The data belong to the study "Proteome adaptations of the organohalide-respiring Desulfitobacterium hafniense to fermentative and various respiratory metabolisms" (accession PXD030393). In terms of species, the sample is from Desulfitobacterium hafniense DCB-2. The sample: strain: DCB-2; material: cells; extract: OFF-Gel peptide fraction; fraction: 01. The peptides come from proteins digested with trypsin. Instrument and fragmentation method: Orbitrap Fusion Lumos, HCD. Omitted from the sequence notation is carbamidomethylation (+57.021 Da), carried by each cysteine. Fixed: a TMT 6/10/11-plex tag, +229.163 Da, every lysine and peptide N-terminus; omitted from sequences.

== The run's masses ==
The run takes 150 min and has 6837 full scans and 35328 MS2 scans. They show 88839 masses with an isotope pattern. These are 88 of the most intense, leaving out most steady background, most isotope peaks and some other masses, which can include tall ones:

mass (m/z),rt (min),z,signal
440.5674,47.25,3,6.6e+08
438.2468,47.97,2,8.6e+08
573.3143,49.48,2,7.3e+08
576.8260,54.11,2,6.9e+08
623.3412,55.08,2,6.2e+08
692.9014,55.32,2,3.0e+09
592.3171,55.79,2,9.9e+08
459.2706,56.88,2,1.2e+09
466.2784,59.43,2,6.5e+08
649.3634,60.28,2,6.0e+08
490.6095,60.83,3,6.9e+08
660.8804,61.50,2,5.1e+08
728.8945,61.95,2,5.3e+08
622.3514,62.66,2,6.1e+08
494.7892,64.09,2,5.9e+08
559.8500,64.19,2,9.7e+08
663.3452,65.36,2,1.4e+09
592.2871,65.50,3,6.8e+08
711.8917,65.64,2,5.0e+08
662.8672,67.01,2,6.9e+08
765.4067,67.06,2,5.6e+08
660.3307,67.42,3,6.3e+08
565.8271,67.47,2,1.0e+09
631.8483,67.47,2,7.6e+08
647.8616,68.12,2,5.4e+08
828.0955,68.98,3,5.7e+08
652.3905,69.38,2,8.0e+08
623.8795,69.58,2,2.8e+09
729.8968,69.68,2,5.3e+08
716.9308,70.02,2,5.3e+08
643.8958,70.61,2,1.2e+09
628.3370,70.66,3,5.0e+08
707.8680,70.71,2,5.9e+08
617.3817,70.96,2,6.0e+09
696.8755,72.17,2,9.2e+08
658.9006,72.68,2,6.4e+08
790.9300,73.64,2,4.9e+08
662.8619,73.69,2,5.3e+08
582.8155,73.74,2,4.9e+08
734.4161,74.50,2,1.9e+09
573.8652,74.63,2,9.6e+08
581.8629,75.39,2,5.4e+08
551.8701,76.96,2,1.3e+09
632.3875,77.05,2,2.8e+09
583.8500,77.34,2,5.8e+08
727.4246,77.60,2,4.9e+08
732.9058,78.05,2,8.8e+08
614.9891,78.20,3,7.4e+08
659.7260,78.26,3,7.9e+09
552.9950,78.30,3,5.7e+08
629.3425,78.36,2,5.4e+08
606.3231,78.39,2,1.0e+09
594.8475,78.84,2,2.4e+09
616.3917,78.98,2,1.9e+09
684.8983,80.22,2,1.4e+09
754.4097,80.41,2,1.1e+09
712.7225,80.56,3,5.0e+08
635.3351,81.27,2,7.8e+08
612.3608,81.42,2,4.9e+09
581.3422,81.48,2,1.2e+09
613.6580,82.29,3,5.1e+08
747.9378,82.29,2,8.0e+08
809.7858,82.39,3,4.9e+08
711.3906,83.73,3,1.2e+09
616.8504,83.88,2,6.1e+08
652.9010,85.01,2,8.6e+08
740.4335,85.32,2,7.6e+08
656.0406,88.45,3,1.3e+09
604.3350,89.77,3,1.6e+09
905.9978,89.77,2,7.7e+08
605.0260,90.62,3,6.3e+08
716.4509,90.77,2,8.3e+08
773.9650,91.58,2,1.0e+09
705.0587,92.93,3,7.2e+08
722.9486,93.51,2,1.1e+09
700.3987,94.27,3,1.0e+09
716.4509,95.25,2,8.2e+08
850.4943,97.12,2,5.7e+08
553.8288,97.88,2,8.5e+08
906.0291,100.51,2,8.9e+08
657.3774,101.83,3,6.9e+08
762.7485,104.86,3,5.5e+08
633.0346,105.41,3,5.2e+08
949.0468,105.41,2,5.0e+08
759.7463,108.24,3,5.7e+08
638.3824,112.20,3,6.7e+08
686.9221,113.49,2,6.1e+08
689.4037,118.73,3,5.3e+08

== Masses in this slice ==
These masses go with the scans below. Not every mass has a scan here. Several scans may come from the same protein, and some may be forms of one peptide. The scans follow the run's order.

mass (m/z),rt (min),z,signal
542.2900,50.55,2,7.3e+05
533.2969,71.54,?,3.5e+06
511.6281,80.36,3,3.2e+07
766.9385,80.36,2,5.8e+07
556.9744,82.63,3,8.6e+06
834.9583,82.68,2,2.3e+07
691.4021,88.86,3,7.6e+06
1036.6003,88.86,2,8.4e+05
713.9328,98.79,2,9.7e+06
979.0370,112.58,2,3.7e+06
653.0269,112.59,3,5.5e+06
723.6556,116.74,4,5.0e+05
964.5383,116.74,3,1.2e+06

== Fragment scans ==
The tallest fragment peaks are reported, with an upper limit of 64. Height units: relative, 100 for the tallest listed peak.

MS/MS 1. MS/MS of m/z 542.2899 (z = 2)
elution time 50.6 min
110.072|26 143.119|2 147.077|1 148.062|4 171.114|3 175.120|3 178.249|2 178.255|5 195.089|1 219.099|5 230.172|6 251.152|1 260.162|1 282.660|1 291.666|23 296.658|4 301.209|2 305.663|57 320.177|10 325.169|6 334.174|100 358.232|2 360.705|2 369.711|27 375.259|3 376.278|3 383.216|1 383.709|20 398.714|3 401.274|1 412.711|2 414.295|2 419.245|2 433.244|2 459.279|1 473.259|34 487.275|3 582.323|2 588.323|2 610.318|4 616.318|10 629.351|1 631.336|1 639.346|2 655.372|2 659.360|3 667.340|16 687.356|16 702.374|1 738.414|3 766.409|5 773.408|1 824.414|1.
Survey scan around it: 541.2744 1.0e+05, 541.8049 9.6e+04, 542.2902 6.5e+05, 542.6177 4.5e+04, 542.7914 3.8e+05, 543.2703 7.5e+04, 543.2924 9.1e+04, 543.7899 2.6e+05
Peptide call: GAEEAHLQ
Assignment confidence: 70%
Alternative assignments: something unlisted 30%
Source protein: YlqD protein (Dhaf_0715, B8FVZ3), if the peptide is right
Annotated peaks:
110.072|26(immonium H) 143.119|2(?) 147.077|1(y1) 148.062|4(?) 171.114|3(?) 175.120|3(?) 178.249|2(?) 178.255|5(?) 195.089|1(?) 219.099|5(?) 230.172|6(cleaved tag) 251.152|1(?) 260.162|1(y2) 282.660|1(?) 291.666|23(?) 296.658|4(?) 301.209|2(?) 305.663|57(?) 320.177|10(?) 325.169|6(?) 334.174|100(?) 358.232|2(b2) 360.705|2(?) 369.711|27(?) 375.259|3(?) 376.278|3(?) 383.216|1(?) 383.709|20(?) 398.714|3(?) 401.274|1(?) 412.711|2(b6++) 414.295|2(?) 419.245|2(?) 433.244|2(?) 459.279|1(a3) 473.259|34(?) 487.275|3(b3) 582.323|2(?) 588.323|2(a4) 610.318|4(?) 616.318|10(b4) 629.351|1(?) 631.336|1(?) 639.346|2(?) 655.372|2(?) 659.360|3(a5) 667.340|16(?) 687.356|16(b5) 702.374|1(?) 738.414|3(?) 766.409|5(?) 773.408|1(?) 824.414|1(b6).

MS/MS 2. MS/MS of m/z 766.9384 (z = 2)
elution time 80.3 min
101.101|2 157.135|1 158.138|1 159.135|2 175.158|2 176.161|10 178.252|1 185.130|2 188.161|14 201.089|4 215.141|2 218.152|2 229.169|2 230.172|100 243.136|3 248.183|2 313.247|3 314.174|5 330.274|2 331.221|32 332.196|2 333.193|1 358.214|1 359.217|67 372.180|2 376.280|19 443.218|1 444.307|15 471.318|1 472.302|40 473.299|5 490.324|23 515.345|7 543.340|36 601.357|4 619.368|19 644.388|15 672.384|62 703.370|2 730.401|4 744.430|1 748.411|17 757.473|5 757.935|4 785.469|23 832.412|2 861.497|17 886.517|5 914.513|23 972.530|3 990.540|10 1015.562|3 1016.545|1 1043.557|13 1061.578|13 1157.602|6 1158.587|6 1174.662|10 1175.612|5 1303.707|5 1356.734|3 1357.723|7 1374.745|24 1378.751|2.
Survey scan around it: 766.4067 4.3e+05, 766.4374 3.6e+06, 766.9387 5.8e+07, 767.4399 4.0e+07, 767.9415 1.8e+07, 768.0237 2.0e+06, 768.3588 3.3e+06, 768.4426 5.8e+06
Peptide call: ELAELEENK
Assignment confidence: 99%
Alternative assignments: -
Source protein: YlqD protein (Dhaf_0715, B8FVZ3)
Annotated peaks:
101.101|2(?) 157.135|1(internal LA-CO) 158.138|1(?) 159.135|2(?) 175.158|2(?) 176.161|10(?) 178.252|1(?) 185.130|2(internal LA) 188.161|14(?) 201.089|4(internal AE) 215.141|2(internal EL-CO) 218.152|2(?) 229.169|2(?) 230.172|100(cleaved tag) 243.136|3(internal EL) 248.183|2(?) 313.247|3(?) 314.174|5(internal LAE) 330.274|2(?) 331.221|32(a1) 332.196|2(?) 333.193|1(?) 358.214|1(?) 359.217|67(b1) 372.180|2(internal ELE) 376.280|19(y1) 443.218|1(internal AELE) 444.307|15(a2) 471.318|1(?) 472.302|40(b2) 473.299|5(y2-NH3) 490.324|23(y2) 515.345|7(a3) 543.340|36(b3) 601.357|4(y3-H2O) 619.368|19(y3) 644.388|15(a4) 672.384|62(b4) 703.370|2(?) 730.401|4(y4-H2O) 744.430|1(?) 748.411|17(y4) 757.473|5(a5) 757.935|4(prec-H2O++) 785.469|23(b5) 832.412|2(?) 861.497|17(y5) 886.517|5(a6) 914.513|23(b6) 972.530|3(y6-H2O) 990.540|10(y6) 1015.562|3(a7) 1016.545|1(?) 1043.557|13(b7) 1061.578|13(y7) 1157.602|6(b8) 1158.587|6(?) 1174.662|10(y8) 1175.612|5(?) 1303.707|5(?) 1356.734|3(?) 1357.723|7(?) 1374.745|24(?) 1378.751|2(?).

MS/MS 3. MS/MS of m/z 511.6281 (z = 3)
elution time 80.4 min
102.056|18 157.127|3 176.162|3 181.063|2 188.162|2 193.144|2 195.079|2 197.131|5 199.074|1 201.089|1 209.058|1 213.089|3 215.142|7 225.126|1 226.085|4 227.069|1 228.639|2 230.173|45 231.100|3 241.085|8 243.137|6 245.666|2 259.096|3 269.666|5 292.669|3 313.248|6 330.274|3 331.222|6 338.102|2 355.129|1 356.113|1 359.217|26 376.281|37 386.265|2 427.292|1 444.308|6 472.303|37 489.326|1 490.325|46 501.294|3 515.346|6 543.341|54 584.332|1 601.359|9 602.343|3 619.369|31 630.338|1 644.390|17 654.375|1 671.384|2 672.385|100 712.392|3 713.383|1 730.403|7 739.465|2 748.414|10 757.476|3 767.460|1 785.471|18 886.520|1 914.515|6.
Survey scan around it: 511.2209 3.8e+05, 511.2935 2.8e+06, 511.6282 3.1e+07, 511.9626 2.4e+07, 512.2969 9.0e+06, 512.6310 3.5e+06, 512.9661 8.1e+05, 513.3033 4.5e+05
Same neutral mass as scan 2, at another charge and at about the same time. The peaks in common include scan 2's b3, b4, b5, b6, y1, y2, y3 and y4.
Peptide call: ELAELEENK
Assignment confidence: 99%
Alternative assignments: -
Source protein: YlqD protein (Dhaf_0715, B8FVZ3)
Annotated peaks:
102.056|18(immonium E) 157.127|3(?) 176.162|3(?) 181.063|2(?) 188.162|2(?) 193.144|2(?) 195.079|2(?) 197.131|5(?) 199.074|1(?) 201.089|1(internal AE) 209.058|1(?) 213.089|3(?) 215.142|7(internal EL-CO) 225.126|1(internal EL-H2O) 226.085|4(?) 227.069|1(?) 228.639|2(?) 230.173|45(cleaved tag) 231.100|3(internal EE-CO) 241.085|8(internal EE-H2O) 243.137|6(internal EL) 245.666|2(y2++) 259.096|3(internal EE) 269.666|5(?) 292.669|3(?) 313.248|6(?) 330.274|3(?) 331.222|6(a1) 338.102|2(?) 355.129|1(?) 356.113|1(?) 359.217|26(b1) 376.281|37(y1) 386.265|2(?) 427.292|1(?) 444.308|6(a2) 472.303|37(b2) 489.326|1(?) 490.325|46(y2) 501.294|3(?) 515.346|6(a3) 543.341|54(b3) 584.332|1(?) 601.359|9(y3-H2O) 602.343|3(y3-NH3) 619.369|31(y3) 630.338|1(?) 644.390|17(a4) 654.375|1(b4-H2O) 671.384|2(?) 672.385|100(b4) 712.392|3(?) 713.383|1(?) 730.403|7(y4-H2O) 739.465|2(?) 748.414|10(y4) 757.476|3(a5) 767.460|1(b5-H2O) 785.471|18(b5) 886.520|1(a6) 914.515|6(b6).

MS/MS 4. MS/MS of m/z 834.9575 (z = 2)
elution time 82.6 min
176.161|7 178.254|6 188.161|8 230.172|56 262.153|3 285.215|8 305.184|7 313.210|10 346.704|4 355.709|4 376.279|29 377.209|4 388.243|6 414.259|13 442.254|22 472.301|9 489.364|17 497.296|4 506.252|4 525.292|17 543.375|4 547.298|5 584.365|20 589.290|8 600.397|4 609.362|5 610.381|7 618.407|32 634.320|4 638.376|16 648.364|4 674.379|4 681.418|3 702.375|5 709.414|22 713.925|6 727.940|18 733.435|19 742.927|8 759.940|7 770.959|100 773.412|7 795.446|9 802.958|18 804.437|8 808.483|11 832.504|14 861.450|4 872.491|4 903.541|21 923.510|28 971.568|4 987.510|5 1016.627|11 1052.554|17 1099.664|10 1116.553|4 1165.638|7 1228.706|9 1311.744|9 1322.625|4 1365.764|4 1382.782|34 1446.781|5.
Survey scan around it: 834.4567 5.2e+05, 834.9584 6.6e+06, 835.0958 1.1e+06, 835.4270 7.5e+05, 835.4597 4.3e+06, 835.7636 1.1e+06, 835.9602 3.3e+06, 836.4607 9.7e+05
Peptide call: M(ox)EM(ox)IAVDELK
Assignment confidence: 99%
Alternative assignments: -
Source protein: YlqD protein (Dhaf_0715, B8FVZ3)
Annotated peaks:
176.161|7(?) 178.254|6(?) 188.161|8(?) 230.172|56(cleaved tag) 262.153|3(?) 285.215|8(?) 305.184|7(?) 313.210|10(?) 346.704|4(?) 355.709|4(?) 376.279|29(y1) 377.209|4(b1) 388.243|6(?) 414.259|13(?) 442.254|22(b2-CH4SO) 472.301|9(?) 489.364|17(y2) 497.296|4(?) 506.252|4(b2) 525.292|17(?) 543.375|4(?) 547.298|5(?) 584.365|20(?) 589.290|8(b3-CH4SO) 600.397|4(y3-H2O) 609.362|5(?) 610.381|7(?) 618.407|32(y3) 634.320|4(?) 638.376|16(?) 648.364|4(?) 674.379|4(?) 681.418|3(?) 702.375|5(b4-CH4SO) 709.414|22(?) 713.925|6(?) 727.940|18(?) 733.435|19(y4) 742.927|8(?) 759.940|7(?) 770.959|100(?) 773.412|7(b5-CH4SO) 795.446|9(?) 802.958|18(prec-CH4SO++) 804.437|8(?) 808.483|11(?) 832.504|14(y5) 861.450|4(?) 872.491|4(?) 903.541|21(y6) 923.510|28(?) 971.568|4(?) 987.510|5(b7-CH4SO) 1016.627|11(y7) 1052.554|17(?) 1099.664|10(y8-CH4SO) 1116.553|4(b8-CH4SO) 1165.638|7(?) 1228.706|9(y9-CH4SO) 1311.744|9(?) 1322.625|4(?) 1365.764|4(?) 1382.782|34(?) 1446.781|5(?).

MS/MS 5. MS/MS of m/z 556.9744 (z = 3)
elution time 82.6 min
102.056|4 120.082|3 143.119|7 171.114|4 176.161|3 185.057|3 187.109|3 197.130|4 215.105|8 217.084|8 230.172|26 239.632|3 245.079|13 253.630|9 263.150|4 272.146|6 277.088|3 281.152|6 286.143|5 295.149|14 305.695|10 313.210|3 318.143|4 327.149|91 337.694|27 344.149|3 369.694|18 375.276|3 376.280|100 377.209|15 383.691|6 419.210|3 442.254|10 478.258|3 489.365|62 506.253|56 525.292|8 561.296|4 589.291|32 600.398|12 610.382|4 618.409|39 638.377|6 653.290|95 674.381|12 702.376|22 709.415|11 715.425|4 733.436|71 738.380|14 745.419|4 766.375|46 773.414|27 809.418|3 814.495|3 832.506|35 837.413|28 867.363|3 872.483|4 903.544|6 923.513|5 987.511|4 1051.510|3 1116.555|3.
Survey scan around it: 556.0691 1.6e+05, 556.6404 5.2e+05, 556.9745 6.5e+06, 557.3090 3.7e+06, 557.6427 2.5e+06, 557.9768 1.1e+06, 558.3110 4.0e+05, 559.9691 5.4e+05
Same neutral mass as scan 4, at another charge and at about the same time. Shared peaks include scan 4's b1, b2, y1, y2, y3, y4, y5 and y6.
Peptide call: M(ox)EM(ox)IAVDELK
Assignment confidence: 99%
Alternative assignments: -
Source protein: YlqD protein (Dhaf_0715, B8FVZ3)
Annotated peaks:
102.056|4(immonium E) 120.082|3(?) 143.119|7(internal AV-CO) 171.114|4(internal AV) 176.161|3(?) 185.057|3(?) 187.109|3(internal VD-CO) 197.130|4(?) 215.105|8(internal VD) 217.084|8(internal DE-CO) 230.172|26(cleaved tag) 239.632|3(?) 245.079|13(internal DE) 253.630|9(?) 263.150|4(?) 272.146|6(?) 277.088|3(internal EM(ox)) 281.152|6(?) 286.143|5(internal AVD) 295.149|14(?) 305.695|10(?) 313.210|3(?) 318.143|4(?) 327.149|91(?) 337.694|27(?) 344.149|3(internal VDE) 369.694|18(?) 375.276|3(?) 376.280|100(y1) 377.209|15(b1) 383.691|6(?) 419.210|3(?) 442.254|10(b2-CH4SO) 478.258|3(a2) 489.365|62(y2) 506.253|56(b2) 525.292|8(?) 561.296|4(?) 589.291|32(b3-CH4SO) 600.398|12(y3-H2O) 610.382|4(?) 618.409|39(y3) 638.377|6(?) 653.290|95(b3) 674.381|12(?) 702.376|22(b4-CH4SO) 709.415|11(?) 715.425|4(y4-H2O) 733.436|71(y4) 738.380|14(a4) 745.419|4(?) 766.375|46(b4) 773.414|27(b5-CH4SO) 809.418|3(a5) 814.495|3(y5-H2O) 832.506|35(y5) 837.413|28(b5) 867.363|3(?) 872.483|4(b6-CH4SO) 903.544|6(y6) 923.513|5(?) 987.511|4(b7-CH4SO) 1051.510|3(b7) 1116.555|3(b8-CH4SO).

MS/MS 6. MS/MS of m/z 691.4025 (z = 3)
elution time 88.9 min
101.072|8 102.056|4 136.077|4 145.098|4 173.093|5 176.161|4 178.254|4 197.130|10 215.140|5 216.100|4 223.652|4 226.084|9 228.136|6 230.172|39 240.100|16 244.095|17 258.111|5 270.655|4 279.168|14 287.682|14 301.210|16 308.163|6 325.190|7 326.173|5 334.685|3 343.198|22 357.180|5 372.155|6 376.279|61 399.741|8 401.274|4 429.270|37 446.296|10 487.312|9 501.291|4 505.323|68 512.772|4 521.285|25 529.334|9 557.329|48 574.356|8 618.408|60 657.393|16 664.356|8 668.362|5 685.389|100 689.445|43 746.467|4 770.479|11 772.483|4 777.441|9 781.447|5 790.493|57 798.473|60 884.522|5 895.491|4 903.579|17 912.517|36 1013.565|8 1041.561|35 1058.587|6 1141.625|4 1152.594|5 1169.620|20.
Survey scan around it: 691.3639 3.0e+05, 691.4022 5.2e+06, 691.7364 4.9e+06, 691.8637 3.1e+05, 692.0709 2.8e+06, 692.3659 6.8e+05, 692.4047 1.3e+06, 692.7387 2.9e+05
Peptide call: AQQQLNEQLTALEK
Assignment confidence: 99%
Alternative assignments: -
Source protein: YlqD protein (Dhaf_0715, B8FVZ3)
Annotated peaks:
101.072|8(immonium Q) 102.056|4(immonium E) 136.077|4(?) 145.098|4(internal TA-CO) 173.093|5(internal TA) 176.161|4(?) 178.254|4(?) 197.130|10(internal LT-H2O) 215.140|5(internal LT) 216.100|4(internal NE-CO) 223.652|4(?) 226.084|9(internal NE-H2O) 228.136|6(internal LN) 230.172|39(cleaved tag) 240.100|16(internal EQ-H2O) 244.095|17(internal NE) 258.111|5(internal EQ) 270.655|4(?) 279.168|14(?) 287.682|14(?) 301.210|16(b1) 308.163|6(?) 325.190|7(internal QLT-H2O) 326.173|5(?) 334.685|3(?) 343.198|22(internal QLT) 357.180|5(internal LNE) 372.155|6(internal NEQ) 376.279|61(y1) 399.741|8(?) 401.274|4(a2) 429.270|37(b2) 446.296|10(?) 487.312|9(y2-H2O) 501.291|4(?) 505.323|68(y2) 512.772|4(?) 521.285|25(?) 529.334|9(a3) 557.329|48(b3) 574.356|8(?) 618.408|60(y3) 657.393|16(a4) 664.356|8(?) 668.362|5(b4-NH3) 685.389|100(b4) 689.445|43(y4) 746.467|4(?) 770.479|11(a5) 772.483|4(y5-H2O) 777.441|9(?) 781.447|5(b5-NH3) 790.493|57(y5) 798.473|60(b5) 884.522|5(a6) 895.491|4(b6-NH3) 903.579|17(y6) 912.517|36(b6) 1013.565|8(a7) 1041.561|35(b7) 1058.587|6(?) 1141.625|4(a8) 1152.594|5(b8-NH3) 1169.620|20(b8).

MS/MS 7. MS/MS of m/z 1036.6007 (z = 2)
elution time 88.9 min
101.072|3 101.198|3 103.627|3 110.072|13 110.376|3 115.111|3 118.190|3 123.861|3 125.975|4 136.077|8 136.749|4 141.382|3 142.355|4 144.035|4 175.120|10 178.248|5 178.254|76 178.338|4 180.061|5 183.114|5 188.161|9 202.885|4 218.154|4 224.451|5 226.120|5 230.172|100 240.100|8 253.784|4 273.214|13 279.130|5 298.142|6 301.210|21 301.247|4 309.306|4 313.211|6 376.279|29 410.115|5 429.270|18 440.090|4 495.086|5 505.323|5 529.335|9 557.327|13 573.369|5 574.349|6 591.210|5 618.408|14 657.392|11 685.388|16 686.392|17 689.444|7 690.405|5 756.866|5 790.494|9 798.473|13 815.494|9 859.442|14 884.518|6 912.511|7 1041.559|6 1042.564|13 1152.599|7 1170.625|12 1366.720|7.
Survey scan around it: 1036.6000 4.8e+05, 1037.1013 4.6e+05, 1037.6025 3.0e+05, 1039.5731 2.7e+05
Same neutral mass as scan 6, at another charge and at about the same time. Shared peaks include scan 6's b5, b6, b7, y1, y2, y3, y4 and y5.
Peptide call: AQQQLNEQLTALEK
Assignment confidence: 99%
Alternative assignments: -
Source protein: YlqD protein (Dhaf_0715, B8FVZ3)
Annotated peaks:
101.072|3(immonium Q) 101.198|3(?) 103.627|3(?) 110.072|13(?) 110.376|3(?) 115.111|3(?) 118.190|3(?) 123.861|3(?) 125.975|4(?) 136.077|8(?) 136.749|4(?) 141.382|3(?) 142.355|4(?) 144.035|4(?) 175.120|10(?) 178.248|5(?) 178.254|76(?) 178.338|4(?) 180.061|5(?) 183.114|5(?) 188.161|9(?) 202.885|4(?) 218.154|4(?) 224.451|5(?) 226.120|5(?) 230.172|100(cleaved tag) 240.100|8(?) 253.784|4(?) 273.214|13(a1) 279.130|5(?) 298.142|6(?) 301.210|21(b1) 301.247|4(?) 309.306|4(?) 313.211|6(?) 376.279|29(y1) 410.115|5(?) 429.270|18(b2) 440.090|4(?) 495.086|5(?) 505.323|5(y2) 529.335|9(a3) 557.327|13(b3) 573.369|5(?) 574.349|6(?) 591.210|5(?) 618.408|14(y3) 657.392|11(a4) 685.388|16(b4) 686.392|17(?) 689.444|7(y4) 690.405|5(?) 756.866|5(?) 790.494|9(y5) 798.473|13(b5) 815.494|9(?) 859.442|14(?) 884.518|6(a6) 912.511|7(b6) 1041.559|6(b7) 1042.564|13(?) 1152.599|7(b8-NH3) 1170.625|12(?) 1366.720|7(b10-NH3).

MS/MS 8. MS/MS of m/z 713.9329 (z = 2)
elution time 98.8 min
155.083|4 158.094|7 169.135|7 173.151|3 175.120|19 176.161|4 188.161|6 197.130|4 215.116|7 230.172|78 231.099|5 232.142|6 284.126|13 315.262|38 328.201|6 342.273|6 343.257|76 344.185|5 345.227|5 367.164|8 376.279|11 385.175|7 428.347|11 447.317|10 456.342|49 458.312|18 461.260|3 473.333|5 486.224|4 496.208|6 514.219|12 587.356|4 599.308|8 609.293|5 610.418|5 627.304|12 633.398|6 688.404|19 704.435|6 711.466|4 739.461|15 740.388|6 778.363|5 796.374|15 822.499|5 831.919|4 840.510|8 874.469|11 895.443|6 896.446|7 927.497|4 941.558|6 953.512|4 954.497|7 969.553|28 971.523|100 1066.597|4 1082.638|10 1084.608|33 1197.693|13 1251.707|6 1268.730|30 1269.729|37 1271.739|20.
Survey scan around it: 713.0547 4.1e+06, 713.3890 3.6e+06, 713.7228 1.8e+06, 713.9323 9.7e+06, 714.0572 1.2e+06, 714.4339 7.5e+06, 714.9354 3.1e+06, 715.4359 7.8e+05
Peptide call: LLPGETELLGR
Assignment confidence: 99%
Alternative assignments: -
Source protein: Thioredoxin-disulfide reductase (Dhaf_2475, B8FU89)
Annotated peaks:
155.083|4(internal PG) 158.094|7(y1-NH3) 169.135|7(?) 173.151|3(?) 175.120|19(y1) 176.161|4(?) 188.161|6(?) 197.130|4(?) 215.116|7(y2-NH3) 230.172|78(cleaved tag) 231.099|5(internal ET) 232.142|6(y2) 284.126|13(internal PGE) 315.262|38(a1) 328.201|6(y3-NH3) 342.273|6(?) 343.257|76(b1) 344.185|5(internal TEL) 345.227|5(y3) 367.164|8(?) 376.279|11(?) 385.175|7(internal PGET) 428.347|11(a2) 447.317|10(?) 456.342|49(b2) 458.312|18(y4) 461.260|3(?) 473.333|5(?) 486.224|4(?) 496.208|6(?) 514.219|12(internal PGETE) 587.356|4(y5) 599.308|8(?) 609.293|5(?) 610.418|5(b4) 627.304|12(internal PGETEL) 633.398|6(?) 688.404|19(y6) 704.435|6(?) 711.466|4(a5) 739.461|15(b5) 740.388|6(?) 778.363|5(?) 796.374|15(?) 822.499|5(b6-H2O) 831.919|4(?) 840.510|8(b6) 874.469|11(y8) 895.443|6(?) 896.446|7(?) 927.497|4(?) 941.558|6(a7) 953.512|4(y9-H2O) 954.497|7(y9-NH3) 969.553|28(b7) 971.523|100(y9) 1066.597|4(y10-H2O) 1082.638|10(b8) 1084.608|33(y10) 1197.693|13(?) 1251.707|6(?) 1268.730|30(?) 1269.729|37(?) 1271.739|20(?).

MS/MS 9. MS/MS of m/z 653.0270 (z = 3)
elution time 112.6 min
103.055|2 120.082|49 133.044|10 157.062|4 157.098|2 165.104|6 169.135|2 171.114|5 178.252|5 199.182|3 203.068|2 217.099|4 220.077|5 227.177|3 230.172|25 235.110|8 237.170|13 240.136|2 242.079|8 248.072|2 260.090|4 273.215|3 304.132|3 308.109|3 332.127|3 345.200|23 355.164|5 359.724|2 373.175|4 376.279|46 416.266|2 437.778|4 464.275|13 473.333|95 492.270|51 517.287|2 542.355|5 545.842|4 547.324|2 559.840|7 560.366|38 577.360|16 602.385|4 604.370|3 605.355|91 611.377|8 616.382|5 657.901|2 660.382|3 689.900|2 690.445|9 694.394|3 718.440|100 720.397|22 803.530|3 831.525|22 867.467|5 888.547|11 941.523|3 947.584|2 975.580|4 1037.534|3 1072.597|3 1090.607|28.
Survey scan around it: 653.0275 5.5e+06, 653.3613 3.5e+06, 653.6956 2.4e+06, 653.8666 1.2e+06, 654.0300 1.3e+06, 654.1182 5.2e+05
Peptide call: DFILLGSDFCSPK
Assignment confidence: 99%
Alternative assignments: -
Source protein: Thioredoxin-disulfide reductase (Dhaf_2475, B8FU89)
Annotated peaks:
103.055|2(?) 120.082|49(immonium F) 133.044|10(immonium C(cam)) 157.062|4(?) 157.098|2(?) 165.104|6(?) 169.135|2(?) 171.114|5(internal LG) 178.252|5(?) 199.182|3(internal IL-CO) 203.068|2(internal SD) 217.099|4(?) 220.077|5(internal CS-CO) 227.177|3(internal IL) 230.172|25(cleaved tag) 235.110|8(?) 237.170|13(y2++) 240.136|2(?) 242.079|8(internal GSD-H2O) 248.072|2(internal CS) 260.090|4(internal GSD) 273.215|3(?) 304.132|3(?) 308.109|3(internal FC) 332.127|3(?) 345.200|23(b1) 355.164|5(?) 359.724|2(?) 373.175|4(internal LGSD) 376.279|46(y1) 416.266|2(?) 437.778|4(?) 464.275|13(a2) 473.333|95(y2) 492.270|51(b2) 517.287|2(?) 542.355|5(y3-H2O) 545.842|4(?) 547.324|2(?) 559.840|7(?) 560.366|38(y3) 577.360|16(a3) 602.385|4(?) 604.370|3(?) 605.355|91(b3) 611.377|8(?) 616.382|5(?) 657.901|2(?) 660.382|3(?) 689.900|2(?) 690.445|9(a4) 694.394|3(?) 718.440|100(b4) 720.397|22(y4) 803.530|3(a5) 831.525|22(b5) 867.467|5(y5) 888.547|11(b6) 941.523|3(?) 947.584|2(a7) 975.580|4(b7) 1037.534|3(?) 1072.597|3(b8-H2O) 1090.607|28(b8).

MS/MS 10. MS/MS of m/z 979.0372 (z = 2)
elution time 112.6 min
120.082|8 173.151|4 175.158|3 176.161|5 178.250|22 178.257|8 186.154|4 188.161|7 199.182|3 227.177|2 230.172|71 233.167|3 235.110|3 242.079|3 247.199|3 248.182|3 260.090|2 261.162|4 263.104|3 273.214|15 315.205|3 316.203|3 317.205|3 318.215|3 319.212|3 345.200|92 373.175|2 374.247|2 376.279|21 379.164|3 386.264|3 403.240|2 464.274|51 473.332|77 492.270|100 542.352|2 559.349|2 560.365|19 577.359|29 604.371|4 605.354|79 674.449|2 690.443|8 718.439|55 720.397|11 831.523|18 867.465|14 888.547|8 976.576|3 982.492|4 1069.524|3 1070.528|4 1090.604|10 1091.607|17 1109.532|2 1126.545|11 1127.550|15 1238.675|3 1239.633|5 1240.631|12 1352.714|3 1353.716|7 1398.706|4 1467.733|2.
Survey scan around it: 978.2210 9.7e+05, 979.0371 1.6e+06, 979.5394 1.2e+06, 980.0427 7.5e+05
Same neutral mass as scan 9, in a different charge state and at about the same time. Recurring here: scan 9's b5, b6, b8, y1, y2, y3, y4 and y5.
Peptide call: DFILLGSDFCSPK
Assignment confidence: 99%
Alternative assignments: -
Source protein: Thioredoxin-disulfide reductase (Dhaf_2475, B8FU89)
Annotated peaks:
120.082|8(immonium F) 173.151|4(?) 175.158|3(?) 176.161|5(?) 178.250|22(?) 178.257|8(?) 186.154|4(?) 188.161|7(?) 199.182|3(internal IL-CO) 227.177|2(internal IL) 230.172|71(cleaved tag) 233.167|3(internal FI-CO) 235.110|3(internal DF-CO) 242.079|3(internal GSD-H2O) 247.199|3(?) 248.182|3(?) 260.090|2(internal GSD) 261.162|4(internal FI) 263.104|3(internal DF) 273.214|15(?) 315.205|3(?) 316.203|3(?) 317.205|3(a1) 318.215|3(?) 319.212|3(?) 345.200|92(b1) 373.175|2(internal LGSD) 374.247|2(internal FIL) 376.279|21(y1) 379.164|3(?) 386.264|3(?) 403.240|2(?) 464.274|51(a2) 473.332|77(y2) 492.270|100(b2) 542.352|2(y3-H2O) 559.349|2(?) 560.365|19(y3) 577.359|29(a3) 604.371|4(?) 605.354|79(b3) 674.449|2(?) 690.443|8(a4) 718.439|55(b4) 720.397|11(y4) 831.523|18(b5) 867.465|14(y5) 888.547|8(b6) 976.576|3(?) 982.492|4(y6) 1069.524|3(y7) 1070.528|4(?) 1090.604|10(b8) 1091.607|17(?) 1109.532|2(?) 1126.545|11(y8) 1127.550|15(y8 M+1) 1238.675|3(?) 1239.633|5(y9) 1240.631|12(?) 1352.714|3(y10) 1353.716|7(?) 1398.706|4(?) 1467.733|2(?).

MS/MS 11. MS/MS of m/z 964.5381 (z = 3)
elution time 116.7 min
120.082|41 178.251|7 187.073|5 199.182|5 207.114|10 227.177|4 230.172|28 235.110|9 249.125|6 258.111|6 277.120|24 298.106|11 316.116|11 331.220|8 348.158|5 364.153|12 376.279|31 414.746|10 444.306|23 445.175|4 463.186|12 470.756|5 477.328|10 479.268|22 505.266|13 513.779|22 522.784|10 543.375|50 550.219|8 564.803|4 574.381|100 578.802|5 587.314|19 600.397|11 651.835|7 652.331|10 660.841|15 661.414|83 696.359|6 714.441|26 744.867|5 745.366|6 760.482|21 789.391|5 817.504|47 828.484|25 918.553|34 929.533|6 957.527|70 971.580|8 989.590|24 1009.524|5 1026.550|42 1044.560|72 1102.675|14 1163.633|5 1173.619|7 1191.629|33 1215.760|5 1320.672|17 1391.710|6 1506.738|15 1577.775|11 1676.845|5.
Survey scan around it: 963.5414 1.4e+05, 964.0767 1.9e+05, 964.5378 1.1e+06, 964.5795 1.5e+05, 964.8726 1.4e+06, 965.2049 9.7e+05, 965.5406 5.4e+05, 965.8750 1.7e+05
Peptide call: TLVGNNESFEADAVILATGVSPTK
Assignment confidence: 99%
Alternative assignments: -
Source protein: Thioredoxin-disulfide reductase (Dhaf_2475, B8FU89)
Annotated peaks:
120.082|41(immonium F) 178.251|7(?) 187.073|5(internal AD) 199.182|5(internal IL-CO) 207.114|10(internal SF-CO) 227.177|4(internal IL) 230.172|28(cleaved tag) 235.110|9(internal SF) 249.125|6(internal FE-CO) 258.111|6(internal ADA) 277.120|24(internal FE) 298.106|11(internal EAD-H2O) 316.116|11(internal EAD) 331.220|8(b1) 348.158|5(internal FEA) 364.153|12(internal ESF) 376.279|31(y1) 414.746|10(?) 444.306|23(b2) 445.175|4(?) 463.186|12(internal FEAD) 470.756|5(?) 477.328|10(y2) 479.268|22(?) 505.266|13(?) 513.779|22(?) 522.784|10(?) 543.375|50(b3) 550.219|8(?) 564.803|4(?) 574.381|100(y3) 578.802|5(?) 587.314|19(?) 600.397|11(b4) 651.835|7(?) 652.331|10(?) 660.841|15(?) 661.414|83(y4) 696.359|6(?) 714.441|26(b5) 744.867|5(?) 745.366|6(?) 760.482|21(y5) 789.391|5(?) 817.504|47(y6) 828.484|25(b6) 918.553|34(y7) 929.533|6(a7) 957.527|70(b7) 971.580|8(y8-H2O) 989.590|24(y8) 1009.524|5(?) 1026.550|42(b8-H2O) 1044.560|72(b8) 1102.675|14(y9) 1163.633|5(a9) 1173.619|7(b9-H2O) 1191.629|33(b9) 1215.760|5(y10) 1320.672|17(b10) 1391.710|6(b11) 1506.738|15(b12) 1577.775|11(b13) 1676.845|5(b14).

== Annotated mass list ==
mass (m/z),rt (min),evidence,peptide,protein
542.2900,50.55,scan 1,GAEEAHLQ (uncertain),"YlqD protein (B8FVZ3), if the peptide is right"
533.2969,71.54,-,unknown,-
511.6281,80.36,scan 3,ELAELEENK,YlqD protein (B8FVZ3)
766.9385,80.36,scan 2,ELAELEENK,YlqD protein (B8FVZ3)
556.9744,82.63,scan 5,M(ox)EM(ox)IAVDELK,YlqD protein (B8FVZ3)
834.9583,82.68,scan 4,M(ox)EM(ox)IAVDELK,YlqD protein (B8FVZ3)
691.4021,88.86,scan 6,AQQQLNEQLTALEK,YlqD protein (B8FVZ3)
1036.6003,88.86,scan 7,AQQQLNEQLTALEK,YlqD protein (B8FVZ3)
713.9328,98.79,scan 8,LLPGETELLGR,Thioredoxin-disulfide reductase (B8FU89)
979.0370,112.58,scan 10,DFILLGSDFCSPK,Thioredoxin-disulfide reductase (B8FU89)
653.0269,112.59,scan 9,DFILLGSDFCSPK,Thioredoxin-disulfide reductase (B8FU89)
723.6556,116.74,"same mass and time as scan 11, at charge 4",TLVGNNESFEADAVILATGVSPTK,Thioredoxin-disulfide reductase (B8FU89)
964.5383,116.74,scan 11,TLVGNNESFEADAVILATGVSPTK,Thioredoxin-disulfide reductase (B8FU89)

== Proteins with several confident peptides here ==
- Scans 2, 3, 4, 5, 6 and 7: 3 peptides of YlqD protein (Dhaf_0715, B8FVZ3). These scans cover residues 24-46 and 86-95 of its 136 residues. Scan 1 may belong here too.
- Scans 8, 9, 10 and 11: 3 peptides of Thioredoxin-disulfide reductase (Dhaf_2475, B8FU89). These scans cover residues 35-47 and 98-132 of its 293 residues.